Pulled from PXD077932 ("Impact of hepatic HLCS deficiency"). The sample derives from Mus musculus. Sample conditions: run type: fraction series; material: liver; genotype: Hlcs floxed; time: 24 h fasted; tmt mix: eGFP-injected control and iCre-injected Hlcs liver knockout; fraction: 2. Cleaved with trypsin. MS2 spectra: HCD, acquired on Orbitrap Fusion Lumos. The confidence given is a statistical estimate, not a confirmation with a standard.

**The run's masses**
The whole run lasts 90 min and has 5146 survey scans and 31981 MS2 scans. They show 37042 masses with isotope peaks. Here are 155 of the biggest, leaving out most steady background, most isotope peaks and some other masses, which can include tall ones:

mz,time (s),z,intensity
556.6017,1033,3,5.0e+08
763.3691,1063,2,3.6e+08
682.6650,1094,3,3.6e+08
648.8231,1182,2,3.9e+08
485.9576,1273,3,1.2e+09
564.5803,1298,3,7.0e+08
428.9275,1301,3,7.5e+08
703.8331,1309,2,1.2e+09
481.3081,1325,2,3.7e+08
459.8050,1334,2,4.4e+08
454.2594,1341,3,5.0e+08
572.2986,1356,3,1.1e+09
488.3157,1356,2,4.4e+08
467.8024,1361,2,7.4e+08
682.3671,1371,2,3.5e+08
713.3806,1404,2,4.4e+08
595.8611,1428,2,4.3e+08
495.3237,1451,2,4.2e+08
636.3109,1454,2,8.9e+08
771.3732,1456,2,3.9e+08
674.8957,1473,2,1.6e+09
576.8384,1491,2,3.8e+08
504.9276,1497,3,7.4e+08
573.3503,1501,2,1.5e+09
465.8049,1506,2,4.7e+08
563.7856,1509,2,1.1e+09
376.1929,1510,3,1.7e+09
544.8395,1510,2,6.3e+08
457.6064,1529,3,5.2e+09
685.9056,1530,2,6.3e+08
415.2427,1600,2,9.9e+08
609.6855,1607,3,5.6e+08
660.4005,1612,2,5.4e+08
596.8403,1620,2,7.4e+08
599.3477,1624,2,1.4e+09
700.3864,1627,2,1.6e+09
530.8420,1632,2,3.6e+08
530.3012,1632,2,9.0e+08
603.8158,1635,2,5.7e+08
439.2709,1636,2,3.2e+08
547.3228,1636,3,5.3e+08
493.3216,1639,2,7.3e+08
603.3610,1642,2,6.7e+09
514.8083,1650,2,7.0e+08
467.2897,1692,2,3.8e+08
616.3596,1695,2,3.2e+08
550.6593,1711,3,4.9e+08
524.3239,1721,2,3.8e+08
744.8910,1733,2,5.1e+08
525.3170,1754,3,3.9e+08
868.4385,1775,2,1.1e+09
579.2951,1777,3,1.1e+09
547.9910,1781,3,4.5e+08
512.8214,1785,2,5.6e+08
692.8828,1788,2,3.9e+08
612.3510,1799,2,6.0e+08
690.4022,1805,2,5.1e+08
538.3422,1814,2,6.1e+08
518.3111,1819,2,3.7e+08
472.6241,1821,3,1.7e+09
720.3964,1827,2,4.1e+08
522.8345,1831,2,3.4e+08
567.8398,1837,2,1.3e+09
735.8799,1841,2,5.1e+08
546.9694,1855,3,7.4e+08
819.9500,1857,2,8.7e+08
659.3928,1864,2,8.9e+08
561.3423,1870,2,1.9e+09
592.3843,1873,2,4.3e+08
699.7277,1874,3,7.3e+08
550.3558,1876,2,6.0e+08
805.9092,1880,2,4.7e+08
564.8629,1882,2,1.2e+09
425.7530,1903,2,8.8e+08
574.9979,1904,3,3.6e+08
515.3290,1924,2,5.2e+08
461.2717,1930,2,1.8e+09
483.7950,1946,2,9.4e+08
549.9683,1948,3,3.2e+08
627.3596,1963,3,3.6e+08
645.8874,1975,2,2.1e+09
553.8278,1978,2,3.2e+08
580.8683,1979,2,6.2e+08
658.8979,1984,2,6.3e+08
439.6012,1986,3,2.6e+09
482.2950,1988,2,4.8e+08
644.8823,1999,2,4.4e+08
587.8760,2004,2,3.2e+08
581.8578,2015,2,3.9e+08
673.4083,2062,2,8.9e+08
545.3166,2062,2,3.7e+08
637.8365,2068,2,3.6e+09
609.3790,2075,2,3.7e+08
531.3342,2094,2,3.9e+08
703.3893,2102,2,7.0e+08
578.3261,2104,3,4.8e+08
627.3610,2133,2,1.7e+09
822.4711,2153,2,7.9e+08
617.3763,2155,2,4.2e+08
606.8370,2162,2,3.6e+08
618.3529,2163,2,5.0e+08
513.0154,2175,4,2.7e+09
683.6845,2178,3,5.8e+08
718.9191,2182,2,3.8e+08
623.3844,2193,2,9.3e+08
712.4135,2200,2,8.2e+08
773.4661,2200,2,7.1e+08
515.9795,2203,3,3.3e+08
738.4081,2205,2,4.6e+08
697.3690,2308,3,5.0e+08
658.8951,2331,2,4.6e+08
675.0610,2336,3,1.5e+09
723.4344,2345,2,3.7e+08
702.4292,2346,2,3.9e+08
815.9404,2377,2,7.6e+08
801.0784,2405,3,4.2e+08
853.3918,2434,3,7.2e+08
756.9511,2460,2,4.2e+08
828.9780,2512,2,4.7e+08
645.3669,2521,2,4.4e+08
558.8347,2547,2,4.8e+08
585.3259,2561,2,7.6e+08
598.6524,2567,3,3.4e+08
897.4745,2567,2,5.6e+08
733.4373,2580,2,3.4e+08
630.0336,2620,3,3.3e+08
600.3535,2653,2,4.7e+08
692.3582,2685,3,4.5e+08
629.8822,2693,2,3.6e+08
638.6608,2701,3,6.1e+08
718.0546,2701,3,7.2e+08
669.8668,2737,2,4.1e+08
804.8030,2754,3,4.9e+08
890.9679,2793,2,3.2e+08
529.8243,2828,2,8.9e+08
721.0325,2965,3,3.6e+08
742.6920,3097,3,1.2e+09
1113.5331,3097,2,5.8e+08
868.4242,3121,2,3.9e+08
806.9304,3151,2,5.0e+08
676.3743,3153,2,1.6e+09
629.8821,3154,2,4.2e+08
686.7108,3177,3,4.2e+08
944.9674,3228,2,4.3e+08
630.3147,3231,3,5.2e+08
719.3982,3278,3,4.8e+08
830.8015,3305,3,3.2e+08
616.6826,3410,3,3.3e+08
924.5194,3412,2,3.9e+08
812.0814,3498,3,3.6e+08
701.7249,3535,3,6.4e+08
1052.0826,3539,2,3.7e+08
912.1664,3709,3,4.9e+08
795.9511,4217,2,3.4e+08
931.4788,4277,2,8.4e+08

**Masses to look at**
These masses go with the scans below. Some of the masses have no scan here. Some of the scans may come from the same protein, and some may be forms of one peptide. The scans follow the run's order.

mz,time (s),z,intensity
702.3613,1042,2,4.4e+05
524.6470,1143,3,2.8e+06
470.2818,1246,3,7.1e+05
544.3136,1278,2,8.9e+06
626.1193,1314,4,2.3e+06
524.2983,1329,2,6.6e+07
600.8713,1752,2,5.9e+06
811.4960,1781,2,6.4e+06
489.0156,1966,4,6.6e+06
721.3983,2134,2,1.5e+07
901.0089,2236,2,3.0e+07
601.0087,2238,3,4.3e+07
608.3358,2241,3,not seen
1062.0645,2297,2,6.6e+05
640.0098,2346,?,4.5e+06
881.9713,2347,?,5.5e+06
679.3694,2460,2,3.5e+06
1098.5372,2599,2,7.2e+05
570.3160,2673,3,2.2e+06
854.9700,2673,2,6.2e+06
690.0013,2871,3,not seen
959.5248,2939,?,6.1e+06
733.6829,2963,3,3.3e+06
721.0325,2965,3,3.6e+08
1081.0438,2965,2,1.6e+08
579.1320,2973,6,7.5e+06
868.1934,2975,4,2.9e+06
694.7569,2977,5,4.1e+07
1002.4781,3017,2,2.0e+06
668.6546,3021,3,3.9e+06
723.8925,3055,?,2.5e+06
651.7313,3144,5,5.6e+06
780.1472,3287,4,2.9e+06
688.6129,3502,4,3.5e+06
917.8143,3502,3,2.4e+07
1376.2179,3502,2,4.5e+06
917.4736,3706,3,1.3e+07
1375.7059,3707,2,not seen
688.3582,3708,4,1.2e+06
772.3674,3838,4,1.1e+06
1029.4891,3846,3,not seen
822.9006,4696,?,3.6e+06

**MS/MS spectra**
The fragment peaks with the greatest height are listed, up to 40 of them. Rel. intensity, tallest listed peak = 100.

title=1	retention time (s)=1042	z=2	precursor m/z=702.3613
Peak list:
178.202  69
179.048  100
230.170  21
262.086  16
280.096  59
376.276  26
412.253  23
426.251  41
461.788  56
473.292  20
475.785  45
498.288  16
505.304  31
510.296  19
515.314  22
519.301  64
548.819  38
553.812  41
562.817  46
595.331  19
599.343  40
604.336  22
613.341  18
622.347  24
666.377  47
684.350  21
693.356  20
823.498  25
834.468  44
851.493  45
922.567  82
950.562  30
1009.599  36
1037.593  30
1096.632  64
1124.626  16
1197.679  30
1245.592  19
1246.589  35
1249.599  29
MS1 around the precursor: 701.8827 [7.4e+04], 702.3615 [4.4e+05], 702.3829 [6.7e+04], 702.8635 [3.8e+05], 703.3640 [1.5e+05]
Assignment: [TMT6plex]-ERPAPAVSSTC[Carbamidomethyl]
Reliability: 99%
Runners-up: none found
From: Bifunctional glutamate/proline--tRNA ligase (Eprs1, Q8CGC7)
Fragment annotation: 179.048 = y1, 230.170 = whole tag, 262.086 = y2-18, 280.096 = y2, 426.251 = b6^2, 475.785 = b7^2, 498.288 = b2-17, 510.296 = b8-18^2, 515.314 = b2, 519.301 = b8^2, 553.812 = b9-18^2, 562.817 = b9^2, 604.336 = b10-18^2, 613.341 = b10^2, 666.377 = b4-17, 693.356 = parent-18^2, 823.498 = a6, 834.468 = b6-17, 851.493 = b6, 922.567 = a7, 950.562 = b7, 1009.599 = a8, 1037.593 = b8, 1096.632 = a9, 1124.626 = b9

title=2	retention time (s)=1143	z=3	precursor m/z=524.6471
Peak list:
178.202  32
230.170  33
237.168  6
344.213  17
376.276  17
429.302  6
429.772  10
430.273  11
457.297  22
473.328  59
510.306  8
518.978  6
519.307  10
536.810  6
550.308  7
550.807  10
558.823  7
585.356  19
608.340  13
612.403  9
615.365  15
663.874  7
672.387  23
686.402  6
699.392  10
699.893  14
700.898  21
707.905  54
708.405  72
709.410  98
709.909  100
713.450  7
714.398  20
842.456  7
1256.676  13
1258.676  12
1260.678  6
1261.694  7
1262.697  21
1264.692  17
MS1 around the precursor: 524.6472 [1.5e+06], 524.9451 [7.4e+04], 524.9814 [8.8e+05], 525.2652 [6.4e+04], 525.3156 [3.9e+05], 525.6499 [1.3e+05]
Assignment: [TMT6plex]-NLQEQTRPK[TMT6plex]
Reliability: 99%
Runners-up: none found
From: Intracellular hyaluronan-binding protein 4 (Habp4, Q9JKS5)
Fragment annotation: 230.170 = whole tag, 237.168 = y2^2, 344.213 = b1, 376.276 = y1, 429.302 = a2, 429.772 = y5^2, 430.273 = y5^2 isotope, 457.297 = b2, 473.328 = y2, 550.308 = b7^2, 550.807 = b7^2 isotope, 585.356 = b3, 612.403 = y3-17, 686.402 = a4, 713.450 = y4-17, 714.398 = b4, 842.456 = b5

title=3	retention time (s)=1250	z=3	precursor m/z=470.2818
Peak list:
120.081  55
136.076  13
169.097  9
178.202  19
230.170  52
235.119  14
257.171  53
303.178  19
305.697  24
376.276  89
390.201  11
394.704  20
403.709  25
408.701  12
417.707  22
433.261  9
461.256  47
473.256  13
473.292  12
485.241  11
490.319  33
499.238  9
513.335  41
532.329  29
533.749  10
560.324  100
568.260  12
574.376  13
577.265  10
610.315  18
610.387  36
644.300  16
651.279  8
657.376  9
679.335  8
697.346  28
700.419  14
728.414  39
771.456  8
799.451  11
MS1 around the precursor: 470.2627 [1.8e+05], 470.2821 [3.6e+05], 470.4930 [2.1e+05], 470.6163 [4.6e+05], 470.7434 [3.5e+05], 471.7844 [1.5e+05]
Assignment: [TMT6plex]-SGSVPAAPHK[TMT6plex]
Reliability: 99%
Runners-up: none found
From: Microtubule-associated protein 4 (Map4, P27546)
Fragment annotation: 169.097 = internal-PA, 230.170 = whole tag, 235.119 = internal-PH, 257.171 = y2^2, 305.697 = y3^2, 376.276 = y1, 433.261 = a3, 461.256 = b3, 513.335 = y2, 532.329 = a4, 560.324 = b4, 610.387 = y3, 657.376 = b5, 700.419 = a6, 728.414 = b6, 771.456 = a7, 799.451 = b7

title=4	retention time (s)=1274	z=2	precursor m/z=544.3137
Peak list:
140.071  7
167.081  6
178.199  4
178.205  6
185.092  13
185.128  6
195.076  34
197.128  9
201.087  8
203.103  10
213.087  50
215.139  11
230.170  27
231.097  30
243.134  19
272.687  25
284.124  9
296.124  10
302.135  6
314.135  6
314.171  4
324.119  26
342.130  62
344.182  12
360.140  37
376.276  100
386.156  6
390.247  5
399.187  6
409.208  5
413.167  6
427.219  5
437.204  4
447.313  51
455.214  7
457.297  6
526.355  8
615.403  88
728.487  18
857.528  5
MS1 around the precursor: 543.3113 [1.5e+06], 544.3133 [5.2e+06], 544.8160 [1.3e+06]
Assignment: ETELAPAK[TMT6plex]
Reliability: 99%
Runners-up: none found
From: Microtubule-associated protein 4 (Map4, P27546)
Fragment annotation: 185.128 = internal-LA, 203.103 = a2, 213.087 = b2-18, 215.139 = internal-EL-28, 230.170 = whole tag, 231.097 = b2, 243.134 = internal-EL, 314.171 = internal-ELA, 342.130 = b3-18, 344.182 = internal-TEL, 360.140 = b3, 376.276 = y1, 447.313 = y2, 455.214 = b4-18, 526.355 = y3-18, 615.403 = y4, 728.487 = y5, 857.528 = y6

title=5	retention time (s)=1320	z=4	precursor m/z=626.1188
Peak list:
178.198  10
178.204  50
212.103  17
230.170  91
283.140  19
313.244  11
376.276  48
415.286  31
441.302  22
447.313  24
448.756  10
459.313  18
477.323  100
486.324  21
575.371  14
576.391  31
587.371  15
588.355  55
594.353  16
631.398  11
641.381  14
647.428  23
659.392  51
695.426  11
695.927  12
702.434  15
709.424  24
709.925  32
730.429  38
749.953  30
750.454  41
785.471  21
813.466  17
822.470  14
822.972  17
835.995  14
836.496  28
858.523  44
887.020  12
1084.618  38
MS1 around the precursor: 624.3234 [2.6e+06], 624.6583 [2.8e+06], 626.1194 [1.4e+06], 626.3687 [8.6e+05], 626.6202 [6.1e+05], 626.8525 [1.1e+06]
Assignment: K[TMT6plex]TEAATTAGK[TMT6plex]PEPNAVTK[TMT6plex]
Reliability: 99%
Runners-up: none found
From: Microtubule-associated protein 4 (Map4, P27546)
Fragment annotation: 212.103 = internal-PN, 230.170 = whole tag, 283.140 = internal-PNA, 376.276 = y1, 415.286 = internal-GK[TMT6plex], 441.302 = b2-18, 459.313 = b2, 477.323 = y2, 486.324 = internal-AGK[TMT6plex], 576.391 = y3, 587.371 = internal-TAGK[TMT6plex], 588.355 = b3, 631.398 = a4, 641.381 = b4-18, 647.428 = y4, 659.392 = b4, 702.434 = a5, 709.424 = b10^2, 709.925 = b10^2 isotope, 730.429 = b5, 749.953 = y10^2, 750.454 = y10^2 isotope, 785.471 = y11^2, 813.466 = b6-18, 822.470 = b12^2, 822.972 = b12^2 isotope, 835.995 = y12^2, 858.523 = y6, 1084.618 = y8

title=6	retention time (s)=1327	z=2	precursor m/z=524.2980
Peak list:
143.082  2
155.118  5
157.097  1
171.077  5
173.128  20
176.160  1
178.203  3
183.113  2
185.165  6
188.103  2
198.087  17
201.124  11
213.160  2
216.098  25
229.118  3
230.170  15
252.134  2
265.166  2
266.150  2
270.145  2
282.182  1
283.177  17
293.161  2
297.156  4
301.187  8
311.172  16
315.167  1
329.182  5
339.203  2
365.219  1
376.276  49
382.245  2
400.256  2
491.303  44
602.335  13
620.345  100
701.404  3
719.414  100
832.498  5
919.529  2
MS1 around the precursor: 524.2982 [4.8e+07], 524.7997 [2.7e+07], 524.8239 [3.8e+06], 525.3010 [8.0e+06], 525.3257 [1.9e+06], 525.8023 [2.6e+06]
Assignment: GASIVEDK[TMT6plex]
Reliability: 99%
Runners-up: none found
From: Glutamate dehydrogenase 1, mitochondrial (Glud1, P26443)
Fragment annotation: 173.128 = internal-SI-28, 183.113 = internal-SI-18, 185.165 = internal-IV-28, 188.103 = a3, 198.087 = b3-18, 201.124 = internal-SI, 213.160 = internal-IV, 216.098 = b3, 229.118 = internal-VE, 230.170 = whole tag, 301.187 = a4, 311.172 = b4-18, 329.182 = b4, 376.276 = y1, 491.303 = y2, 602.335 = y3-18, 620.345 = y3, 701.404 = y4-18, 719.414 = y4, 832.498 = y5, 919.529 = y6

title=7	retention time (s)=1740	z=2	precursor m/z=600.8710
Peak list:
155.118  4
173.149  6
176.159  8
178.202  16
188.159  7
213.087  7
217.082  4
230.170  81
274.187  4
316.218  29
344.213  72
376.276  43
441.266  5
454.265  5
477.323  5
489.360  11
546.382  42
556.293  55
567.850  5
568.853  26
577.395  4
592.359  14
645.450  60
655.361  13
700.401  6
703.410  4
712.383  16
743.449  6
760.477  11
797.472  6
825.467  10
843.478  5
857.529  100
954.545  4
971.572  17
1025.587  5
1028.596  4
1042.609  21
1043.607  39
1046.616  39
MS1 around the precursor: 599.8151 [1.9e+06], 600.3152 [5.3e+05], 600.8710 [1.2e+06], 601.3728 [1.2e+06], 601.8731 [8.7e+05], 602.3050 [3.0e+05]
Assignment: [TMT6plex]-NPDVGLK[TMT6plex]
Reliability: 99%
Runners-up: none found
From: Bifunctional glutamate/proline--tRNA ligase (Eprs1, Q8CGC7)
Fragment annotation: 213.087 = internal-PD, 230.170 = whole tag, 316.218 = a1, 344.213 = b1, 376.276 = y1, 441.266 = b2, 489.360 = y2, 546.382 = y3, 556.293 = b3, 592.359 = parent-17^2, 645.450 = y4, 655.361 = b4, 712.383 = b5, 743.449 = y5-17, 760.477 = y5, 797.472 = a6, 825.467 = b6, 857.529 = y6

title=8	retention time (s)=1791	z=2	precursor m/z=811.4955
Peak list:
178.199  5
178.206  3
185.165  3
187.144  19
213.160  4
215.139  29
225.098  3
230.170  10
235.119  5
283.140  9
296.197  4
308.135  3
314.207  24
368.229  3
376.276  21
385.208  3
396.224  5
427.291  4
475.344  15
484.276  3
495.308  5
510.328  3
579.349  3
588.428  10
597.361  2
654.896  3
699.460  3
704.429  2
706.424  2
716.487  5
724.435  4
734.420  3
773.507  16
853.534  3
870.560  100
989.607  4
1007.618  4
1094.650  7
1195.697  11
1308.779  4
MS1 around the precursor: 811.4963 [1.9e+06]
Assignment: TIVITSHPGQIVK[TMT6plex]
Reliability: 99%
Runners-up: none found
From: DnaJ homolog subfamily A member 1 (Dnaja1, P63037)
Fragment annotation: 185.165 = internal-IV-28, 187.144 = a2, 213.160 = internal-IV, 215.139 = b2, 225.098 = internal-SH, 230.170 = whole tag, 235.119 = internal-HP, 283.140 = internal-PGQ, 296.197 = b3-18, 314.207 = b3, 376.276 = y1, 396.224 = internal-PGQI, 427.291 = b4, 475.344 = y2, 510.328 = b5-18, 588.428 = y3, 597.361 = b6-18, 654.896 = y10^2, 699.460 = y4-17, 704.429 = y11^2, 716.487 = y4, 734.420 = b7-18, 773.507 = y5, 853.534 = y6-17, 870.560 = y6, 1007.618 = y7, 1094.650 = y8, 1195.697 = y9, 1308.779 = y10

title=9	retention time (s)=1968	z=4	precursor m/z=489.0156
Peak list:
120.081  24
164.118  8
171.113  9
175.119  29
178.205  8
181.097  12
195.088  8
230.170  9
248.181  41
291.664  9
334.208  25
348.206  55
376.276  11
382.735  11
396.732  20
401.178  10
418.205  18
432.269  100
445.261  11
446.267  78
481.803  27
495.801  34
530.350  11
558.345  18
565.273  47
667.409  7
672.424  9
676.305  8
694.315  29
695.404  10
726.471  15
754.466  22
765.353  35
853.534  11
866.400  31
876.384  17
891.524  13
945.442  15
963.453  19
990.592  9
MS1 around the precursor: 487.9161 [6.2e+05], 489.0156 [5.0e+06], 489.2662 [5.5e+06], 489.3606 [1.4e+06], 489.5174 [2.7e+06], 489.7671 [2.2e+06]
Assignment: [TMT6plex]-HGGTIPVVPTAEFQDR
Reliability: 99%
Runners-up: none found
From: Glutamate dehydrogenase 1, mitochondrial (Glud1, P26443)
Fragment annotation: 120.081 = immonium F, 175.119 = y1, 230.170 = whole tag, 291.664 = b4^2, 348.206 = b5^2, 396.732 = b6^2, 401.178 = y3-17, 418.205 = y3, 446.267 = b7^2, 495.801 = b8^2, 565.273 = y4, 667.409 = a5, 676.305 = y5-18, 694.315 = y5, 695.404 = b5, 765.353 = y6, 866.400 = y7, 891.524 = b7, 945.442 = y8-18, 963.453 = y8, 990.592 = b8

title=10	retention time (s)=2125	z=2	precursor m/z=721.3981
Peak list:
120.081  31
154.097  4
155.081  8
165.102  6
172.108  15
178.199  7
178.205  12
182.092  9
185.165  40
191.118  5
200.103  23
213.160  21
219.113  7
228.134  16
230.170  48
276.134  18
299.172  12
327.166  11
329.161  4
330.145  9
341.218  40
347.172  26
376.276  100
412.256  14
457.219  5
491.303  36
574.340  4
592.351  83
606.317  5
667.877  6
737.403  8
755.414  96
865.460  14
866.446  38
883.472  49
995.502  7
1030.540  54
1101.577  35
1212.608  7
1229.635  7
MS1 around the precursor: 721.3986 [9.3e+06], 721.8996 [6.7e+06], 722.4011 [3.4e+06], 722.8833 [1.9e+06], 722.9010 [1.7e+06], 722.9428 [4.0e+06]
Assignment: LVQAFQYTDK[TMT6plex]
Reliability: 99%
Runners-up: none found
From: Peroxiredoxin-4 (Prdx4, O08807)
Fragment annotation: 120.081 = immonium F, 172.108 = internal-QA-28, 185.165 = a2, 191.118 = internal-AF-28, 200.103 = internal-QA, 213.160 = b2, 219.113 = internal-AF, 228.134 = internal-VQ, 230.170 = whole tag, 276.134 = internal-FQ, 299.172 = internal-VQA, 341.218 = b3, 347.172 = internal-QAF, 376.276 = y1, 412.256 = b4, 491.303 = y2, 574.340 = y3-18, 592.351 = y3, 606.317 = y8-18^2, 737.403 = y4-18, 755.414 = y4, 865.460 = y5-18, 866.446 = y5-17, 883.472 = y5, 1030.540 = y6, 1101.577 = y7, 1212.608 = y8-17, 1229.635 = y8

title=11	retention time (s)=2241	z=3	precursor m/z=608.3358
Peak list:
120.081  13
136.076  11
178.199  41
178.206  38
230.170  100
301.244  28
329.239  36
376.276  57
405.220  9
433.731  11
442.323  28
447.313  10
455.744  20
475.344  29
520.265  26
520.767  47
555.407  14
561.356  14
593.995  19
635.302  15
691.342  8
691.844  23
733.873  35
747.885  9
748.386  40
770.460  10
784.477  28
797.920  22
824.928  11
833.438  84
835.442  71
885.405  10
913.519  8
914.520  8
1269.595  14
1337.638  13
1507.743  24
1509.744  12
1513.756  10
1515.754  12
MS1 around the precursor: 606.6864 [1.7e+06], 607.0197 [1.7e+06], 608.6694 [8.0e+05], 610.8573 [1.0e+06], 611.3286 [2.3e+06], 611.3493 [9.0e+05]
Assignment: [TMT6plex]-VLIGGDETPEGQK[TMT6plex] and a sodium ion in place of a proton (+21.982 Da), position not fixed by the fragments
Reliability: 90%
Runners-up: none found
From: UDP-glucose 6-dehydrogenase (Ugdh, O70475)
Fragment annotation: 230.170 = whole tag, 301.244 = a1, 329.239 = b1, 376.276 = y1, 405.220 = y5^2, 442.323 = b2, 455.744 = y6^2, 520.265 = y7^2, 555.407 = b3, 561.356 = y3, 691.342 = y11^2, 747.885 = y12^2, 784.477 = b6, 913.519 = b7, 914.520 = b7 isotope

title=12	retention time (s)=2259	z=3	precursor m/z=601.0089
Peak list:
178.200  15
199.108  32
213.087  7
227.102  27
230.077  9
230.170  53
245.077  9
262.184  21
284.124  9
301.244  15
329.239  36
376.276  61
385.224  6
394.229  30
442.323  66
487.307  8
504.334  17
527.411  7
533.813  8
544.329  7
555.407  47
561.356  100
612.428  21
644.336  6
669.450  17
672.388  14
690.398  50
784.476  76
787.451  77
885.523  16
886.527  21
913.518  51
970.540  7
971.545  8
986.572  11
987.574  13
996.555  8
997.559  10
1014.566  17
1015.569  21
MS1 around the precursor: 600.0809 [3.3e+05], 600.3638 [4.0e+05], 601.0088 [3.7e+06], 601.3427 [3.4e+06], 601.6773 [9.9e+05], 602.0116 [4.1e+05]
Against scan 11, this peptide measures about 21.98 Da lighter. Recurring here: that scan's b1, b2, b3, b6, b7, y1 and y3. Shifted by that mass, divided by the ion's charge: that scan's y5^2 to 394.229.
Assignment: [TMT6plex]-VLIGGDETPEGQK[TMT6plex]
Reliability: 99%
Runners-up: none found
From: UDP-glucose 6-dehydrogenase (Ugdh, O70475)
Fragment annotation: 199.108 = internal-TP, 227.102 = internal-PE, 230.077 = internal-GGD, 230.170 = whole tag, 245.077 = internal-DE, 284.124 = internal-PEG, 301.244 = a1, 329.239 = b1, 376.276 = y1, 385.224 = y5-18^2, 394.229 = y5^2, 442.323 = b2, 487.307 = y2-17, 504.334 = y2, 527.411 = a3, 544.329 = y3-17, 555.407 = b3, 561.356 = y3, 612.428 = b4, 669.450 = b5, 672.388 = y4-18, 690.398 = y4, 784.476 = b6, 787.451 = y5, 885.523 = a7, 913.518 = b7, 986.572 = a8, 987.574 = a8 isotope, 996.555 = b8-18, 1014.566 = b8, 1015.569 = b8 isotope

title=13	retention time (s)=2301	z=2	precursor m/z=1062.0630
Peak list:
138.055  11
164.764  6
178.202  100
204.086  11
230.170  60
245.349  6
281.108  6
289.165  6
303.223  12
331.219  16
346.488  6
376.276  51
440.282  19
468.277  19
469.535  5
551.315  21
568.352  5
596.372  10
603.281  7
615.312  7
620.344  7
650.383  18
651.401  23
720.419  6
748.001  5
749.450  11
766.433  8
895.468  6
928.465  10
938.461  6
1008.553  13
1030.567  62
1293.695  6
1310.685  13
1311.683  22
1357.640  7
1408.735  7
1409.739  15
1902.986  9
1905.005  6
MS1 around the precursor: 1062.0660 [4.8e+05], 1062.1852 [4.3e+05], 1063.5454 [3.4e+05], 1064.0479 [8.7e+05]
Assignment: [TMT6plex]-THM[Oxidation]VVSNTLEDFQK[TMT6plex]
Reliability: 99%
Runners-up: none found
From: Bifunctional glutamate/proline--tRNA ligase (Eprs1, Q8CGC7)
Fragment annotation: 230.170 = whole tag, 303.223 = a1, 331.219 = b1, 376.276 = y1, 440.282 = a2, 468.277 = b2, 551.315 = b3-64, 615.312 = b3, 650.383 = b4-64, 651.401 = y3, 749.450 = b5-64, 766.433 = y4, 895.468 = y5, 1008.553 = y6, 1293.695 = b10-64, 1310.685 = y9, 1408.735 = b11-64, 1409.739 = y10

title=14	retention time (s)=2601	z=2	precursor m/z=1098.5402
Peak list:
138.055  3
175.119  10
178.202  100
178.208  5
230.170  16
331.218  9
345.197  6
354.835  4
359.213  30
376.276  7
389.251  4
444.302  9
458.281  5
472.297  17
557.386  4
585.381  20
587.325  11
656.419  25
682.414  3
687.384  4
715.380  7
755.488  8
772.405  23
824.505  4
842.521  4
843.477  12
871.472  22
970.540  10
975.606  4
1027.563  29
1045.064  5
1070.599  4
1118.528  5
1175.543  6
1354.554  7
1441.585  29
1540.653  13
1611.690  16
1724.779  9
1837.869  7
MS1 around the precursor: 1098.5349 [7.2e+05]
Assignment: unidentified

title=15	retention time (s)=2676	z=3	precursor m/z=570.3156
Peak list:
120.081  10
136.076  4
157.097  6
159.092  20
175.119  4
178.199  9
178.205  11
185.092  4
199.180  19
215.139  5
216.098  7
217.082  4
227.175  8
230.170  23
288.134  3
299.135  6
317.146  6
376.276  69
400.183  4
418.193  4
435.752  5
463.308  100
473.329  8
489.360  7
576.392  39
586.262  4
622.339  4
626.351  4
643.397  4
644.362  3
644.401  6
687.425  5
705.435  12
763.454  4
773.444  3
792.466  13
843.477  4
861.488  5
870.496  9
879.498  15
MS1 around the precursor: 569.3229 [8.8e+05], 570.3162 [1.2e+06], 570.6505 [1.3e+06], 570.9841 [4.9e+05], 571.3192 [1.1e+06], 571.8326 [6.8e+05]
Assignment: ILTTNTWSSELSK[TMT6plex]
Reliability: 99%
Runners-up: none found
From: UDP-glucose 6-dehydrogenase (Ugdh, O70475)
Fragment annotation: 159.092 = immonium W, 199.180 = a2, 215.139 = internal-LT, 216.098 = internal-TN, 217.082 = internal-SE, 227.175 = b2, 230.170 = whole tag, 288.134 = internal-TW, 299.135 = internal-TTN-18, 317.146 = internal-TTN, 376.276 = y1, 418.193 = internal-TTNT, 463.308 = y2, 576.392 = y3, 626.351 = b6-18, 644.362 = b6, 687.425 = y4-18, 705.435 = y4, 792.466 = y5, 861.488 = y6-18, 879.498 = y6

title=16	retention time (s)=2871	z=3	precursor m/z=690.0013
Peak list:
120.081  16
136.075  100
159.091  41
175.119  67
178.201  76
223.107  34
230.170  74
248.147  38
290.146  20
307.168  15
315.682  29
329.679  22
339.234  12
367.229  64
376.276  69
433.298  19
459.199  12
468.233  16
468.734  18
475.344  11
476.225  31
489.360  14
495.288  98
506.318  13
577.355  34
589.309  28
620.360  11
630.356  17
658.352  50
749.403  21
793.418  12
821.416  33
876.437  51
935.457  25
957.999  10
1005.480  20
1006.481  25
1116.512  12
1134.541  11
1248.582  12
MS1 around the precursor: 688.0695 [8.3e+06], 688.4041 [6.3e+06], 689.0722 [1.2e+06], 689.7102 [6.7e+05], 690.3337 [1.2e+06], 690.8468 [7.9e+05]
Assignment: [TMT6plex]-HQYYNQEWTLWDR
Reliability: 99%
Runners-up: none found
From: Ubiquitin-like modifier-activating enzyme 1 (Uba1, Q02053)
Fragment annotation: 136.075 = immonium Y, 159.091 = immonium W, 175.119 = y1, 230.170 = whole tag, 248.147 = b2^2, 290.146 = y2, 329.679 = b3^2, 339.234 = a1, 367.229 = b1, 459.199 = y3-17, 468.233 = b5^2, 468.734 = b5^2 isotope, 476.225 = y3, 495.288 = b2, 589.309 = y4, 630.356 = a3, 658.352 = b3, 793.418 = a4, 821.416 = b4, 876.437 = y6, 935.457 = b5, 1005.480 = y7, 1006.481 = y7 isotope, 1116.512 = y8-17

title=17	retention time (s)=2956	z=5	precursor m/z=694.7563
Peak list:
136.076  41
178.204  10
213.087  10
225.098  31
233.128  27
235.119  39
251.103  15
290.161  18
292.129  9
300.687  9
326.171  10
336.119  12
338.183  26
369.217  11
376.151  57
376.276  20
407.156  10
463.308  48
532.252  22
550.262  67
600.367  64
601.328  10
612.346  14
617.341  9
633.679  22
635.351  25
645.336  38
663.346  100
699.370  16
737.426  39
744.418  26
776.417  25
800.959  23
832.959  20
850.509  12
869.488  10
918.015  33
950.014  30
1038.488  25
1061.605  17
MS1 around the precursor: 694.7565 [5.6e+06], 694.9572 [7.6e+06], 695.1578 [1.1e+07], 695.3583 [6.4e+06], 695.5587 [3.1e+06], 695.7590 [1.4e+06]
Assignment: HSLPDLPYDYGALEPHINAQIM[Oxidation]QLHHSK[TMT6plex]
Reliability: 99%
Runners-up: none found
From: Superoxide dismutase [Mn], mitochondrial (Sod2, P09671)
Fragment annotation: 136.076 = immonium Y, 213.087 = internal-PD, 225.098 = b2, 235.119 = internal-PH, 292.129 = internal-YGA, 300.687 = y3^2, 326.171 = internal-LPD, 336.119 = internal-DYG, 338.183 = b3, 369.217 = y4^2, 376.151 = internal-PYD, 376.276 = y1, 407.156 = internal-DYGA, 463.308 = y2, 532.252 = b5-18, 550.262 = b5, 600.367 = y3, 601.328 = y13^3, 633.679 = y14^3, 635.351 = a6, 645.336 = b6-18, 663.346 = b6, 737.426 = y4, 744.418 = y11-64^2, 776.417 = y11^2, 800.959 = y12-64^2, 832.959 = y12^2, 850.509 = y5, 918.015 = y14-64^2, 950.014 = y14^2, 1038.488 = b9, 1061.605 = y7-64

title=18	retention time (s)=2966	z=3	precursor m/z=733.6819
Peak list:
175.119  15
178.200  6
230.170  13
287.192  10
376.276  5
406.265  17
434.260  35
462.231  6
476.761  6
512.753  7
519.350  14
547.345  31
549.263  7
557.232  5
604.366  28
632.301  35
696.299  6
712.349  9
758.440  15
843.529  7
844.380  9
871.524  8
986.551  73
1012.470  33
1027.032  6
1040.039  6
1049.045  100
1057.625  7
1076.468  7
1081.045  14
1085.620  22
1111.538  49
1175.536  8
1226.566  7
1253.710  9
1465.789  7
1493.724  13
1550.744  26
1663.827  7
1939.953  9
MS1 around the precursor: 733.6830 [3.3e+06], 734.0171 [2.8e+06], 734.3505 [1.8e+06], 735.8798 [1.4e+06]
Assignment: [TMT6plex]-GFIGPGIDVPAPDM[Oxidation]STGER + a calcium ion in place of two protons (+37.947 Da) (site open)
Reliability: 90%
Runners-up: none found
From: Glutamate dehydrogenase 1, mitochondrial (Glud1, P26443)
Fragment annotation: 175.119 = y1, 230.170 = whole tag, 287.192 = b1, 406.265 = a2, 434.260 = b2, 462.231 = y4, 519.350 = a3, 547.345 = b3, 549.263 = y5, 604.366 = b4, 632.301 = y6-64, 696.299 = y6, 712.349 = parent-64^3, 758.440 = b6, 843.529 = a7, 844.380 = y8-64, 871.524 = b7, 1012.470 = y10-64, 1076.468 = y10, 1111.538 = y11-64, 1175.536 = y11

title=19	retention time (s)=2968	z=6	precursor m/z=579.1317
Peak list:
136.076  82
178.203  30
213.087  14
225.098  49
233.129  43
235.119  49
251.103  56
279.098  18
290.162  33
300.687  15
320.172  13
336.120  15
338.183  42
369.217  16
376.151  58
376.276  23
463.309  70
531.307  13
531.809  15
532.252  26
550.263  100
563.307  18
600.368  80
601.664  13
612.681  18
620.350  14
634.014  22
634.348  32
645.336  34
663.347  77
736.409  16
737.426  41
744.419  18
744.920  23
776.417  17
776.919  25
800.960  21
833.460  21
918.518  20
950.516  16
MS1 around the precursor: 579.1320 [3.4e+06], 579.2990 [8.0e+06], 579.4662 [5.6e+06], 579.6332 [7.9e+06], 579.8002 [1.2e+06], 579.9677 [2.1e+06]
Same neutral mass as scan 17, at another charge and at about the same time. Shared peaks include that scan's b6, y1, y2, y3, y3^2, y4, y4^2 and y11^2.
Assignment: HSLPDLPYDYGALEPHINAQIM[Oxidation]QLHHSK[TMT6plex]
Reliability: 90%
Runners-up: none found
From: Superoxide dismutase [Mn], mitochondrial (Sod2, P09671)
Fragment annotation: 136.076 = immonium Y, 213.087 = internal-PD, 225.098 = b2, 235.119 = internal-PH, 251.103 = internal-YD-28, 279.098 = internal-YD, 300.687 = y3^2, 320.172 = b3-18, 336.120 = internal-DYG, 338.183 = b3, 369.217 = y4^2, 376.151 = internal-PYD, 376.276 = y1, 463.309 = y2, 531.307 = y7-64^2, 531.809 = y7-64^2 isotope, 532.252 = b5-18, 550.263 = b5, 563.307 = y7^2, 600.368 = y3, 645.336 = b6-18, 663.347 = b6, 737.426 = y4, 744.419 = y11-64^2, 744.920 = y11-64^2 isotope, 776.417 = y11^2, 776.919 = y11^2 isotope

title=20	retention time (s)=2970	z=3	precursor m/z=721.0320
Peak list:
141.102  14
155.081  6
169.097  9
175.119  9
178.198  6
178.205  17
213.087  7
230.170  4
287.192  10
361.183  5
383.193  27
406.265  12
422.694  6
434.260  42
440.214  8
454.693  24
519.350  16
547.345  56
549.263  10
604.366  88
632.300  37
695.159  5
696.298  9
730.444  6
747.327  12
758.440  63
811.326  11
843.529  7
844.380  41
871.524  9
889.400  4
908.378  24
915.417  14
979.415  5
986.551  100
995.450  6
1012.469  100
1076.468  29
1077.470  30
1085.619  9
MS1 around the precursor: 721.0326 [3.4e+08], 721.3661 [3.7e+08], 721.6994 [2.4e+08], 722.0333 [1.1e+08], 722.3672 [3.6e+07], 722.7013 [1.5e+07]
Relative to scan 18, this peptide measures about 37.95 Da lighter. Shared peaks include scan 18's b3, b4, b6, b7, y1, y5, y6 and y10.
Assignment: [TMT6plex]-GFIGPGIDVPAPDM[Oxidation]STGER
Reliability: 99%
Runners-up: none found
From: Glutamate dehydrogenase 1, mitochondrial (Glud1, P26443)
Fragment annotation: 141.102 = internal-PA-28, 155.081 = internal-GP, 169.097 = internal-PA, 175.119 = y1, 213.087 = internal-PD, 230.170 = whole tag, 287.192 = b1, 361.183 = y3, 383.193 = internal-PGID, 406.265 = a2, 422.694 = y8-64^2, 434.260 = b2, 454.693 = y8^2, 519.350 = a3, 547.345 = b3, 549.263 = y5, 604.366 = b4, 632.300 = y6-64, 696.298 = y6, 730.444 = a6, 747.327 = y7-64, 758.440 = b6, 811.326 = y7, 843.529 = a7, 844.380 = y8-64, 871.524 = b7, 908.378 = y8, 915.417 = y9-64, 979.415 = y9, 986.551 = b8, 1012.469 = y10-64, 1076.468 = y10, 1077.470 = y10 isotope, 1085.619 = b9

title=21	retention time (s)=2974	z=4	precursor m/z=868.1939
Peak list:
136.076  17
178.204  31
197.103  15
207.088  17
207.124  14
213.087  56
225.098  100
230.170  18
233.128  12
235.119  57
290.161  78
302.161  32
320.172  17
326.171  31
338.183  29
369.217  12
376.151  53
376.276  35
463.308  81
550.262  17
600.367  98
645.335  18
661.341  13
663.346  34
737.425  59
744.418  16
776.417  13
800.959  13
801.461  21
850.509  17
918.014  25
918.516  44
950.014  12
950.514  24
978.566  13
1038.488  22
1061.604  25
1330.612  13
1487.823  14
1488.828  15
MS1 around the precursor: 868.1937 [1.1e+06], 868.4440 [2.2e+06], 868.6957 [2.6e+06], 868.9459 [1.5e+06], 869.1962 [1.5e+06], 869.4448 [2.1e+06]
The same neutral mass as scan 19, at another charge and at about the same time. Recurring here: scan 19's b5, b6, y1, y2, y3, y4, y4^2 and y11^2.
Assignment: HSLPDLPYDYGALEPHINAQIM[Oxidation]QLHHSK[TMT6plex]
Reliability: 90%
Runners-up: none found
From: Superoxide dismutase [Mn], mitochondrial (Sod2, P09671)
Fragment annotation: 136.076 = immonium Y, 197.103 = a2, 207.088 = b2-18, 207.124 = internal-PH-28, 213.087 = internal-PD, 225.098 = b2, 230.170 = whole tag, 235.119 = internal-PH, 320.172 = b3-18, 326.171 = internal-LPD, 338.183 = b3, 369.217 = y4^2, 376.151 = internal-PYD, 376.276 = y1, 463.308 = y2, 550.262 = b5, 600.367 = y3, 645.335 = b6-18, 661.341 = internal-PHINAQ, 663.346 = b6, 737.425 = y4, 744.418 = y11-64^2, 776.417 = y11^2, 850.509 = y5, 918.014 = y14-64^2, 918.516 = y14-64^2 isotope, 950.014 = y14^2, 950.514 = y14^2 isotope, 978.566 = y6, 1038.488 = b9, 1061.604 = y7-64, 1487.823 = y11-64, 1488.828 = y11-64 isotope

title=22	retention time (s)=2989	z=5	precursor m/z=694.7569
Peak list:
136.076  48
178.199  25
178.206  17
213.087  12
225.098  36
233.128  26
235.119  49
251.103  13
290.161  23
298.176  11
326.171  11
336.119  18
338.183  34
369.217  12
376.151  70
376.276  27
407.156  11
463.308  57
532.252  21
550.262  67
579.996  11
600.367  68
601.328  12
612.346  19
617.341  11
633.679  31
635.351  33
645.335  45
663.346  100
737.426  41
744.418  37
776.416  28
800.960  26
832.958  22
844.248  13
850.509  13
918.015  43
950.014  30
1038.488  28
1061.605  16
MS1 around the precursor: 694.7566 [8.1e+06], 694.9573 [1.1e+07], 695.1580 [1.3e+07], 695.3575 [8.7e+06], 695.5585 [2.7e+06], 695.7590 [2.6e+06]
Same neutral mass as scan 19, at another charge and at about the same time. The peaks in common include scan 19's b5, b6, y1, y2, y3, y4, y4^2 and y11^2.
Assignment: HSLPDLPYDYGALEPHINAQIM[Oxidation]QLHHSK[TMT6plex]
Reliability: 99%
Runners-up: none found
From: Superoxide dismutase [Mn], mitochondrial (Sod2, P09671)
Fragment annotation: 136.076 = immonium Y, 213.087 = internal-PD, 225.098 = b2, 235.119 = internal-PH, 298.176 = internal-SLP, 326.171 = internal-LPD, 336.119 = internal-DYG, 338.183 = b3, 369.217 = y4^2, 376.151 = internal-PYD, 376.276 = y1, 407.156 = internal-DYGA, 463.308 = y2, 532.252 = b5-18, 550.262 = b5, 600.367 = y3, 601.328 = y13^3, 633.679 = y14^3, 635.351 = a6, 645.335 = b6-18, 663.346 = b6, 737.426 = y4, 744.418 = y11-64^2, 776.416 = y11^2, 800.960 = y12-64^2, 832.958 = y12^2, 850.509 = y5, 918.015 = y14-64^2, 950.014 = y14^2, 1038.488 = b9, 1061.605 = y7-64

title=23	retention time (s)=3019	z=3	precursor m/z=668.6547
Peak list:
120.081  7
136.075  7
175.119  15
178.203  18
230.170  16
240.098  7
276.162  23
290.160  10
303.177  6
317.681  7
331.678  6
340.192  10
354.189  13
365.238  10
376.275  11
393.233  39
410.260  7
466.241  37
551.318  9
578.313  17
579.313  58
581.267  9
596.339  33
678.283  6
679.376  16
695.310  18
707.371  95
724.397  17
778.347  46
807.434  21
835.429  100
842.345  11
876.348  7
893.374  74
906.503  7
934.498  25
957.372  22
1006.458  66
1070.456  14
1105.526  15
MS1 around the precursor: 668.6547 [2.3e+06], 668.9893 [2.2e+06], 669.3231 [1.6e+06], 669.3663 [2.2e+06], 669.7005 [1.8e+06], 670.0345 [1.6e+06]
Assignment: [TMT6plex]-YWQQVIDM[Oxidation]NDYQR
Reliability: 99%
Runners-up: none found
From: UDP-glucose 6-dehydrogenase (Ugdh, O70475)
Fragment annotation: 136.075 = immonium Y, 175.119 = y1, 230.170 = whole tag, 303.177 = y2, 365.238 = a1, 393.233 = b1, 466.241 = y3, 551.318 = a2, 579.313 = b2, 581.267 = y4, 678.283 = y5-17, 679.376 = a3, 695.310 = y5, 707.371 = b3, 778.347 = y6-64, 807.434 = a4, 835.429 = b4, 842.345 = y6, 893.374 = y7-64, 906.503 = a5, 934.498 = b5, 957.372 = y7, 1006.458 = y8-64, 1070.456 = y8, 1105.526 = y9-64

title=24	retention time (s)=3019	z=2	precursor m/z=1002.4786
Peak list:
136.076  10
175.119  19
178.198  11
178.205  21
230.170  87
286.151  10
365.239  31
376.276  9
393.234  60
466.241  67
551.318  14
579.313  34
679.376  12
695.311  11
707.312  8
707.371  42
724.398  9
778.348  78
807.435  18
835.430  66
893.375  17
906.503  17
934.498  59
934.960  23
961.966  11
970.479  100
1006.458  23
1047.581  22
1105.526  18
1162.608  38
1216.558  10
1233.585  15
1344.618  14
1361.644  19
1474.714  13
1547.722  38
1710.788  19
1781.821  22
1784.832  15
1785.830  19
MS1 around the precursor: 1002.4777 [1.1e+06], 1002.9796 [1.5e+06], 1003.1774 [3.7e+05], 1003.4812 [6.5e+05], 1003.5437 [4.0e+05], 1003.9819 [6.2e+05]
The same neutral mass as scan 23, in a different charge state and at about the same time. Recurring here: that scan's b1, b2, b3, b4, b5, y1, y3 and y5.
Assignment: [TMT6plex]-YWQQVIDM[Oxidation]NDYQR
Reliability: 99%
Runners-up: none found
From: UDP-glucose 6-dehydrogenase (Ugdh, O70475)
Fragment annotation: 136.076 = immonium Y, 175.119 = y1, 230.170 = whole tag, 286.151 = y2-17, 365.239 = a1, 393.234 = b1, 466.241 = y3, 551.318 = a2, 579.313 = b2, 679.376 = a3, 695.311 = y5, 707.371 = b3, 778.348 = y6-64, 807.435 = a4, 835.430 = b4, 893.375 = y7-64, 906.503 = a5, 934.498 = b5, 970.479 = parent-64^2, 1006.458 = y8-64, 1047.581 = b6, 1105.526 = y9-64, 1162.608 = b7, 1233.585 = y10-64, 1361.644 = y11-64, 1474.714 = b10-64, 1547.722 = y12-64

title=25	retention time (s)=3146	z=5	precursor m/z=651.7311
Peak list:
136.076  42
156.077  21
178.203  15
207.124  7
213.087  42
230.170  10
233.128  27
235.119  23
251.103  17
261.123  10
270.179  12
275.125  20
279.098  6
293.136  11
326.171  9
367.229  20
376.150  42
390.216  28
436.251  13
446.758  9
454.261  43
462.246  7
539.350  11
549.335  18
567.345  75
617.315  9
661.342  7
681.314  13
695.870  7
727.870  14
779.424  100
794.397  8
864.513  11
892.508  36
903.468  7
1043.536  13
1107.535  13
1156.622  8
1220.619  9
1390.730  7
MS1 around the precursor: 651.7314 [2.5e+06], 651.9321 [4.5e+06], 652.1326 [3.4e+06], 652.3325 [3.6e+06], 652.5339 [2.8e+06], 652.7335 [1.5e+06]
Assignment: [TMT6plex]-HSLPDLPYDYGALEPHINAQIM[Oxidation]QLHH
Reliability: 99%
Runners-up: none found
From: Superoxide dismutase [Mn], mitochondrial (Sod2, P09671)
Fragment annotation: 136.076 = y3^3, 156.077 = y1, 207.124 = internal-PH-28, 213.087 = internal-PD, 230.170 = whole tag, 233.128 = internal-PY-28, 235.119 = internal-PH, 251.103 = internal-YD-28, 261.123 = internal-PY, 275.125 = y2-18, 279.098 = internal-YD, 293.136 = y2, 326.171 = internal-LPD, 367.229 = b1, 376.150 = internal-PYD, 390.216 = b5^2, 436.251 = b2-18, 446.758 = b6^2, 454.261 = b2, 462.246 = internal-PHIN, 539.350 = a3, 549.335 = b3-18, 567.345 = b3, 617.315 = y5-64, 661.342 = internal-PHINAQ, 681.314 = y5, 695.870 = y12-64^2, 727.870 = y12^2, 779.424 = b5, 794.397 = y6, 864.513 = a6, 892.508 = b6, 1043.536 = y9-64, 1107.535 = y9, 1156.622 = y10-64, 1220.619 = y10, 1390.730 = y12-64

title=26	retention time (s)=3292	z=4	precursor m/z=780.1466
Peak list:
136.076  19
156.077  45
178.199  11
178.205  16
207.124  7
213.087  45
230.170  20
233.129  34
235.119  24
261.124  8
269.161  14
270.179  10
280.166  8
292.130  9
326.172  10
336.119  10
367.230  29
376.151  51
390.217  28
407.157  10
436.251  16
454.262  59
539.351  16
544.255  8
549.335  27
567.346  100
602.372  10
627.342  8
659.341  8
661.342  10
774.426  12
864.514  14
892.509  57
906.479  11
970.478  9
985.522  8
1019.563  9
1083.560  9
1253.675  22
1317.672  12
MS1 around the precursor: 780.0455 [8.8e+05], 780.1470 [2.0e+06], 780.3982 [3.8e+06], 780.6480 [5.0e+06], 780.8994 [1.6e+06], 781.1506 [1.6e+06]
Compared with scan 25, the neutral mass is about 137.06 Da lighter. Shared peaks include scan 25's b1, b2, b3, b5^2, b6 and y1. Shifted by that mass, divided by the ion's charge: scan 25's y5 to 544.255 (y4 here), y9 to 970.478 (y8 here), y10 to 1083.560 (y9 here), y12^2 to 659.341 (y11^2 here).
Assignment: [TMT6plex]-HSLPDLPYDYGALEPHINAQIM[Oxidation]QLH
Reliability: 90%
Runners-up: none found
From: Superoxide dismutase [Mn], mitochondrial (Sod2, P09671)
Fragment annotation: 136.076 = immonium Y, 156.077 = y1, 207.124 = internal-PH-28, 213.087 = internal-PD, 230.170 = whole tag, 233.129 = internal-PY-28, 235.119 = internal-PH, 261.124 = internal-PY, 269.161 = y2, 292.130 = internal-YGA, 326.172 = internal-LPD, 336.119 = internal-DYG, 367.230 = b1, 376.151 = internal-PYD, 390.217 = b5^2, 407.157 = internal-DYGA, 436.251 = b2-18, 454.262 = b2, 539.351 = a3, 544.255 = y4, 549.335 = b3-18, 567.346 = b3, 627.342 = y11-64^2, 659.341 = y11^2, 661.342 = internal-PHINAQ, 864.514 = a6, 892.509 = b6, 906.479 = y8-64, 970.478 = y8, 1019.563 = y9-64, 1083.560 = y9, 1253.675 = y11-64, 1317.672 = y11

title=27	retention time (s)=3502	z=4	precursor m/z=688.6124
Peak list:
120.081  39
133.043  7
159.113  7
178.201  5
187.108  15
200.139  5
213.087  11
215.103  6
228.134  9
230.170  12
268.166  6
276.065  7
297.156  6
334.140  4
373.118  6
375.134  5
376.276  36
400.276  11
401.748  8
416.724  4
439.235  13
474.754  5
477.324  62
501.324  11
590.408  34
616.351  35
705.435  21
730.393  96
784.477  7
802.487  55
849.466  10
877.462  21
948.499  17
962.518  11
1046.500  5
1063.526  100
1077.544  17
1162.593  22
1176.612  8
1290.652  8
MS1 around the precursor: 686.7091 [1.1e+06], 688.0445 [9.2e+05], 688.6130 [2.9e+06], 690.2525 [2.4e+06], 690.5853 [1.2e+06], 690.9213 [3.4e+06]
Assignment: [TMT6plex]-GLTDNFADVQVSVVDC[Carbamidomethyl]PDLTK[TMT6plex]
Reliability: 99%
Runners-up: none found
From: Ester hydrolase C11orf54 homolog (Q91V76)
Fragment annotation: 120.081 = immonium F, 133.043 = immonium C(cam), 159.113 = internal-VS-28, 187.108 = internal-VS, 200.139 = internal-VQ-28, 213.087 = internal-PD, 215.103 = internal-DV, 228.134 = internal-VQ, 230.170 = whole tag, 276.065 = internal-DC[Carbamidomethyl], 334.140 = internal-FAD, 373.118 = internal-DC[Carbamidomethyl]P, 375.134 = internal-VDC[Carbamidomethyl], 376.276 = y1, 400.276 = b2, 401.748 = y5^2, 477.324 = y2, 501.324 = b3, 590.408 = y3, 616.351 = b4, 705.435 = y4, 730.393 = b5, 784.477 = y5-18, 802.487 = y5, 849.466 = a6, 877.462 = b6, 948.499 = b7, 962.518 = y6, 1046.500 = b8-17, 1063.526 = b8, 1077.544 = y7, 1162.593 = b9, 1176.612 = y8, 1290.652 = b10

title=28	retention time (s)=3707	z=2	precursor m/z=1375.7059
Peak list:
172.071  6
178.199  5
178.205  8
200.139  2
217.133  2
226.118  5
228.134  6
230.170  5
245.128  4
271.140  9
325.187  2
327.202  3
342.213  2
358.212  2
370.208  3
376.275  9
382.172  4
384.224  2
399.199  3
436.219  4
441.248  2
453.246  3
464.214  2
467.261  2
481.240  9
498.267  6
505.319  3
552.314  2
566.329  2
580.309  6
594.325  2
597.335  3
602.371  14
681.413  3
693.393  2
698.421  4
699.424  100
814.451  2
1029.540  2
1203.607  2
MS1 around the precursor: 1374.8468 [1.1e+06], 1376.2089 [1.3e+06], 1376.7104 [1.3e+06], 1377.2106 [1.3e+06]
Assignment: GNVQVVIPFLTESYSSSQDPPEK[TMT6plex]
Reliability: 99%
Runners-up: none found
From: Ubiquitin-like modifier-activating enzyme 1 (Uba1, Q02053)
Fragment annotation: 172.071 = b2, 200.139 = internal-VQ-28, 217.133 = internal-PF-28, 228.134 = internal-VQ, 230.170 = whole tag, 245.128 = internal-PF, 271.140 = b3, 327.202 = internal-VQV, 358.212 = internal-IPF, 376.275 = y1, 382.172 = b4-17, 399.199 = b4, 441.248 = internal-NVQV, 481.240 = b5-17, 498.267 = b5, 505.319 = y2, 580.309 = b6-17, 597.335 = b6, 602.371 = y3, 681.413 = y4-18, 693.393 = b7-17, 699.424 = y4, 814.451 = y5, 1029.540 = y7, 1203.607 = y9

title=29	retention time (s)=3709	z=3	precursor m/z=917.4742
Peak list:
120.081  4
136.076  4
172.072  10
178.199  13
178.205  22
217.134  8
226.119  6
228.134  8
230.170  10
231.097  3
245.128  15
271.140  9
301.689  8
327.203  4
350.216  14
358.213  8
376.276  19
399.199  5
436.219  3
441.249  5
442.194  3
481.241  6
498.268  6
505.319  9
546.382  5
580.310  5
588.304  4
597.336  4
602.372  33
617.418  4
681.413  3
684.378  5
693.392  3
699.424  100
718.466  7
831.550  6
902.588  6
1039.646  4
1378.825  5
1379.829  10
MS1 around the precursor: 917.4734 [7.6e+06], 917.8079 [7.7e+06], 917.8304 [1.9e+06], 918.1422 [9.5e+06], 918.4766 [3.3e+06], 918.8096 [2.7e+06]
Same neutral mass as scan 28, in a different charge state and at about the same time. Recurring here: scan 28's b3, b4, b5, b6, y1, y2, y3 and y4.
Assignment: GNVQVVIPFLTESYSSSQDPPEK[TMT6plex]
Reliability: 90%
Runners-up: none found
From: Ubiquitin-like modifier-activating enzyme 1 (Uba1, Q02053)
Fragment annotation: 120.081 = immonium F, 136.076 = immonium Y, 172.072 = b2, 217.134 = internal-PF-28, 228.134 = internal-VQ, 230.170 = whole tag, 231.097 = internal-TE, 245.128 = internal-PF, 271.140 = b3, 301.689 = y3^2, 327.203 = internal-VQV, 350.216 = y4^2, 358.213 = internal-IPF, 376.276 = y1, 399.199 = b4, 441.249 = internal-NVQV, 481.241 = b5-17, 498.268 = b5, 505.319 = y2, 580.310 = b6-17, 588.304 = internal-PFLTE, 597.336 = b6, 602.372 = y3, 681.413 = y4-18, 693.392 = b7-17, 699.424 = y4

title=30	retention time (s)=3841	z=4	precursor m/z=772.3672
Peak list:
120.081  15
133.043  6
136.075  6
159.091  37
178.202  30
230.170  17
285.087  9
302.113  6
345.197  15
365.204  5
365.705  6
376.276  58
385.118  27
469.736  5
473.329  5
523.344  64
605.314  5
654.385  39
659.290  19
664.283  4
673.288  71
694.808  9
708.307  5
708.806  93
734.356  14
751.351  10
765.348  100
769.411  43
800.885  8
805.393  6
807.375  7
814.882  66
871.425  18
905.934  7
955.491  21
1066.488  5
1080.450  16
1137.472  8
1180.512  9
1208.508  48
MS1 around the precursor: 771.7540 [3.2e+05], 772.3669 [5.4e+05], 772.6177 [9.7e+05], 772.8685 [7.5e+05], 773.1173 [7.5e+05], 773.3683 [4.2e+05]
Assignment: [TMT6plex]-DPYEAC[Carbamidomethyl]DGAHALVIC[Carbamidomethyl]TEWDMFK[TMT6plex]
Reliability: 99%
Runners-up: none found
From: UDP-glucose 6-dehydrogenase (Ugdh, O70475)
Fragment annotation: 120.081 = immonium F, 133.043 = immonium C(cam), 136.075 = immonium Y, 159.091 = immonium W, 230.170 = whole tag, 302.113 = internal-WD, 345.197 = b1, 376.276 = y1, 469.736 = y5-17^2, 523.344 = y2, 605.314 = b3, 654.385 = y3, 664.283 = b10-18^2, 673.288 = b10^2, 708.806 = b11^2, 734.356 = b4, 765.348 = b12^2, 769.411 = y4, 805.393 = b5, 814.882 = b13^2, 871.425 = b14^2, 955.491 = y5, 1066.488 = b17^2, 1080.450 = b7, 1137.472 = b8, 1180.512 = a9, 1208.508 = b9

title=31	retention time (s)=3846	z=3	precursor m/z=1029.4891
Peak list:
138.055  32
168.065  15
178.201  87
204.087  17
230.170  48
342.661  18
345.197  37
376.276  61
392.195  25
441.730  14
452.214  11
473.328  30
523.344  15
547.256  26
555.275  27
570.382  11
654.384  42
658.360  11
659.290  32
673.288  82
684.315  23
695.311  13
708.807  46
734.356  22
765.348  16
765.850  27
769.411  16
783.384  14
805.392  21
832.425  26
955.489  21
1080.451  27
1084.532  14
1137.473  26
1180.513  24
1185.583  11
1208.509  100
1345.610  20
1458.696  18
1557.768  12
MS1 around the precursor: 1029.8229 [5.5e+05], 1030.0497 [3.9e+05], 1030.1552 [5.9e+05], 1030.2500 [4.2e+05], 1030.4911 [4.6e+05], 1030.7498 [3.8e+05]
The same neutral mass as scan 30, in a different charge state and at about the same time. Shared peaks include that scan's b10^2, b11^2, b12^2, y1, y2, y3, y4 and y5.
Assignment: [TMT6plex]-DPYEAC[Carbamidomethyl]DGAHALVIC[Carbamidomethyl]TEWDMFK[TMT6plex]
Reliability: 99%
Runners-up: none found
From: UDP-glucose 6-dehydrogenase (Ugdh, O70475)
Fragment annotation: 230.170 = whole tag, 345.197 = b1, 376.276 = y1, 523.344 = y2, 654.384 = y3, 673.288 = b10^2, 708.807 = b11^2, 734.356 = b4, 765.348 = b12^2, 765.850 = b12^2 isotope, 769.411 = y4, 805.392 = b5, 955.489 = y5, 1080.451 = b7, 1084.532 = y6, 1137.473 = b8, 1180.513 = a9, 1185.583 = y7, 1208.509 = b9, 1345.610 = y8, 1458.696 = y9, 1557.768 = y10

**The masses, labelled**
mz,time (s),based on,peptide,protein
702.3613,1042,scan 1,[TMT6plex]-ERPAPAVSSTC[Carbamidomethyl],Eprs1
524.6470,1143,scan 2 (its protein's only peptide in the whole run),[TMT6plex]-NLQEQTRPK[TMT6plex],Habp4 (rests on one peptide)
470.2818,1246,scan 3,[TMT6plex]-SGSVPAAPHK[TMT6plex],Map4
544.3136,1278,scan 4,ETELAPAK[TMT6plex],Map4
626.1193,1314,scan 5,K[TMT6plex]TEAATTAGK[TMT6plex]PEPNAVTK[TMT6plex],Map4
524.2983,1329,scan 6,GASIVEDK[TMT6plex],Glud1
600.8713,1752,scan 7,[TMT6plex]-NPDVGLK[TMT6plex],Eprs1
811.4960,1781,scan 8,TIVITSHPGQIVK[TMT6plex],Dnaja1
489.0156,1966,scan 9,[TMT6plex]-HGGTIPVVPTAEFQDR,Glud1
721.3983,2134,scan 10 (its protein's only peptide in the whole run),LVQAFQYTDK[TMT6plex],Prdx4 (rests on one peptide)
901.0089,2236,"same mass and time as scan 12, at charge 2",[TMT6plex]-VLIGGDETPEGQK[TMT6plex],Ugdh
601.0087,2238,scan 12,[TMT6plex]-VLIGGDETPEGQK[TMT6plex],Ugdh
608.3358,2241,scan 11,[TMT6plex]-VLIGGDETPEGQK[TMT6plex] with a sodium ion in place of a proton (+21.982 Da) (unlocalised),Ugdh
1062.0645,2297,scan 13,[TMT6plex]-THM[Oxidation]VVSNTLEDFQK[TMT6plex],Eprs1
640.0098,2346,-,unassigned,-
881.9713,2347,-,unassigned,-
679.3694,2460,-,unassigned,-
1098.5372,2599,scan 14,unassigned,-
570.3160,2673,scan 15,ILTTNTWSSELSK[TMT6plex],Ugdh
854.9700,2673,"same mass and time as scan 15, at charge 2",ILTTNTWSSELSK[TMT6plex],Ugdh
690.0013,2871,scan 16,[TMT6plex]-HQYYNQEWTLWDR,Uba1
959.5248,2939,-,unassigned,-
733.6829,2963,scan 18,[TMT6plex]-GFIGPGIDVPAPDM[Oxidation]STGER with a calcium ion in place of two protons (+37.947 Da); the site is not settled,Glud1
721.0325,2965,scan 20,[TMT6plex]-GFIGPGIDVPAPDM[Oxidation]STGER,Glud1
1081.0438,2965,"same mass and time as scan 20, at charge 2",[TMT6plex]-GFIGPGIDVPAPDM[Oxidation]STGER,Glud1
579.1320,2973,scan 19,HSLPDLPYDYGALEPHINAQIM[Oxidation]QLHHSK[TMT6plex],Sod2
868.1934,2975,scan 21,HSLPDLPYDYGALEPHINAQIM[Oxidation]QLHHSK[TMT6plex],Sod2
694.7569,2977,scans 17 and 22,HSLPDLPYDYGALEPHINAQIM[Oxidation]QLHHSK[TMT6plex],Sod2
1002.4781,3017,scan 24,[TMT6plex]-YWQQVIDM[Oxidation]NDYQR,Ugdh
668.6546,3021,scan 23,[TMT6plex]-YWQQVIDM[Oxidation]NDYQR,Ugdh
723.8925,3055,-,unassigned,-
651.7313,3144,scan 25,[TMT6plex]-HSLPDLPYDYGALEPHINAQIM[Oxidation]QLHH,Sod2
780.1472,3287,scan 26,[TMT6plex]-HSLPDLPYDYGALEPHINAQIM[Oxidation]QLH,Sod2
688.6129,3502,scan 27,[TMT6plex]-GLTDNFADVQVSVVDC[Carbamidomethyl]PDLTK[TMT6plex],Ester hydrolase C11orf54 homolog (Q91V76)
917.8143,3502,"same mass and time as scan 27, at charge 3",[TMT6plex]-GLTDNFADVQVSVVDC[Carbamidomethyl]PDLTK[TMT6plex],Ester hydrolase C11orf54 homolog (Q91V76)
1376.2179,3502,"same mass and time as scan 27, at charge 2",[TMT6plex]-GLTDNFADVQVSVVDC[Carbamidomethyl]PDLTK[TMT6plex],Ester hydrolase C11orf54 homolog (Q91V76)
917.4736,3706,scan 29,GNVQVVIPFLTESYSSSQDPPEK[TMT6plex],Uba1
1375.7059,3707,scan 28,GNVQVVIPFLTESYSSSQDPPEK[TMT6plex],Uba1
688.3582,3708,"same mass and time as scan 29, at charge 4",GNVQVVIPFLTESYSSSQDPPEK[TMT6plex],Uba1
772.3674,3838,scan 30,[TMT6plex]-DPYEAC[Carbamidomethyl]DGAHALVIC[Carbamidomethyl]TEWDMFK[TMT6plex],Ugdh
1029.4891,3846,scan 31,[TMT6plex]-DPYEAC[Carbamidomethyl]DGAHALVIC[Carbamidomethyl]TEWDMFK[TMT6plex],Ugdh
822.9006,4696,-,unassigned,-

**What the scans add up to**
- Scans 1, 7 and 13: 3 peptides of Bifunctional glutamate/proline--tRNA ligase (Eprs1, Q8CGC7). These scans cover residues 536-542, 734-744 and 1422-1435 of its 1512 residues.
- Scans 3, 4 and 5: 3 peptides of Microtubule-associated protein 4 (Map4, P27546). These scans cover residues 370-377, 716-725 and 932-949 of its 1125 residues.
- Scans 6, 9, 18 and 20: 3 peptides of Glutamate dehydrogenase 1, mitochondrial (Glud1, P26443). These scans cover residues 77-84, 213-231 and 481-496 of its 558 residues.
- Scans 11, 12, 15, 23, 24, 30 and 31: 4 peptides of UDP-glucose 6-dehydrogenase (Ugdh, O70475). These scans cover residues 178-190, 208-220, 299-311 and 400-421 of its 493 residues.
- Scans 16, 28 and 29: 2 peptides of Ubiquitin-like modifier-activating enzyme 1 (Uba1, Q02053). These scans cover residues 605-627 and 945-957 of its 1058 residues.
- Scans 17, 19, 21, 22, 25 and 26: 3 peptides of Superoxide dismutase [Mn], mitochondrial (Sod2, P09671). These scans cover residues 26-53 of its 222 residues.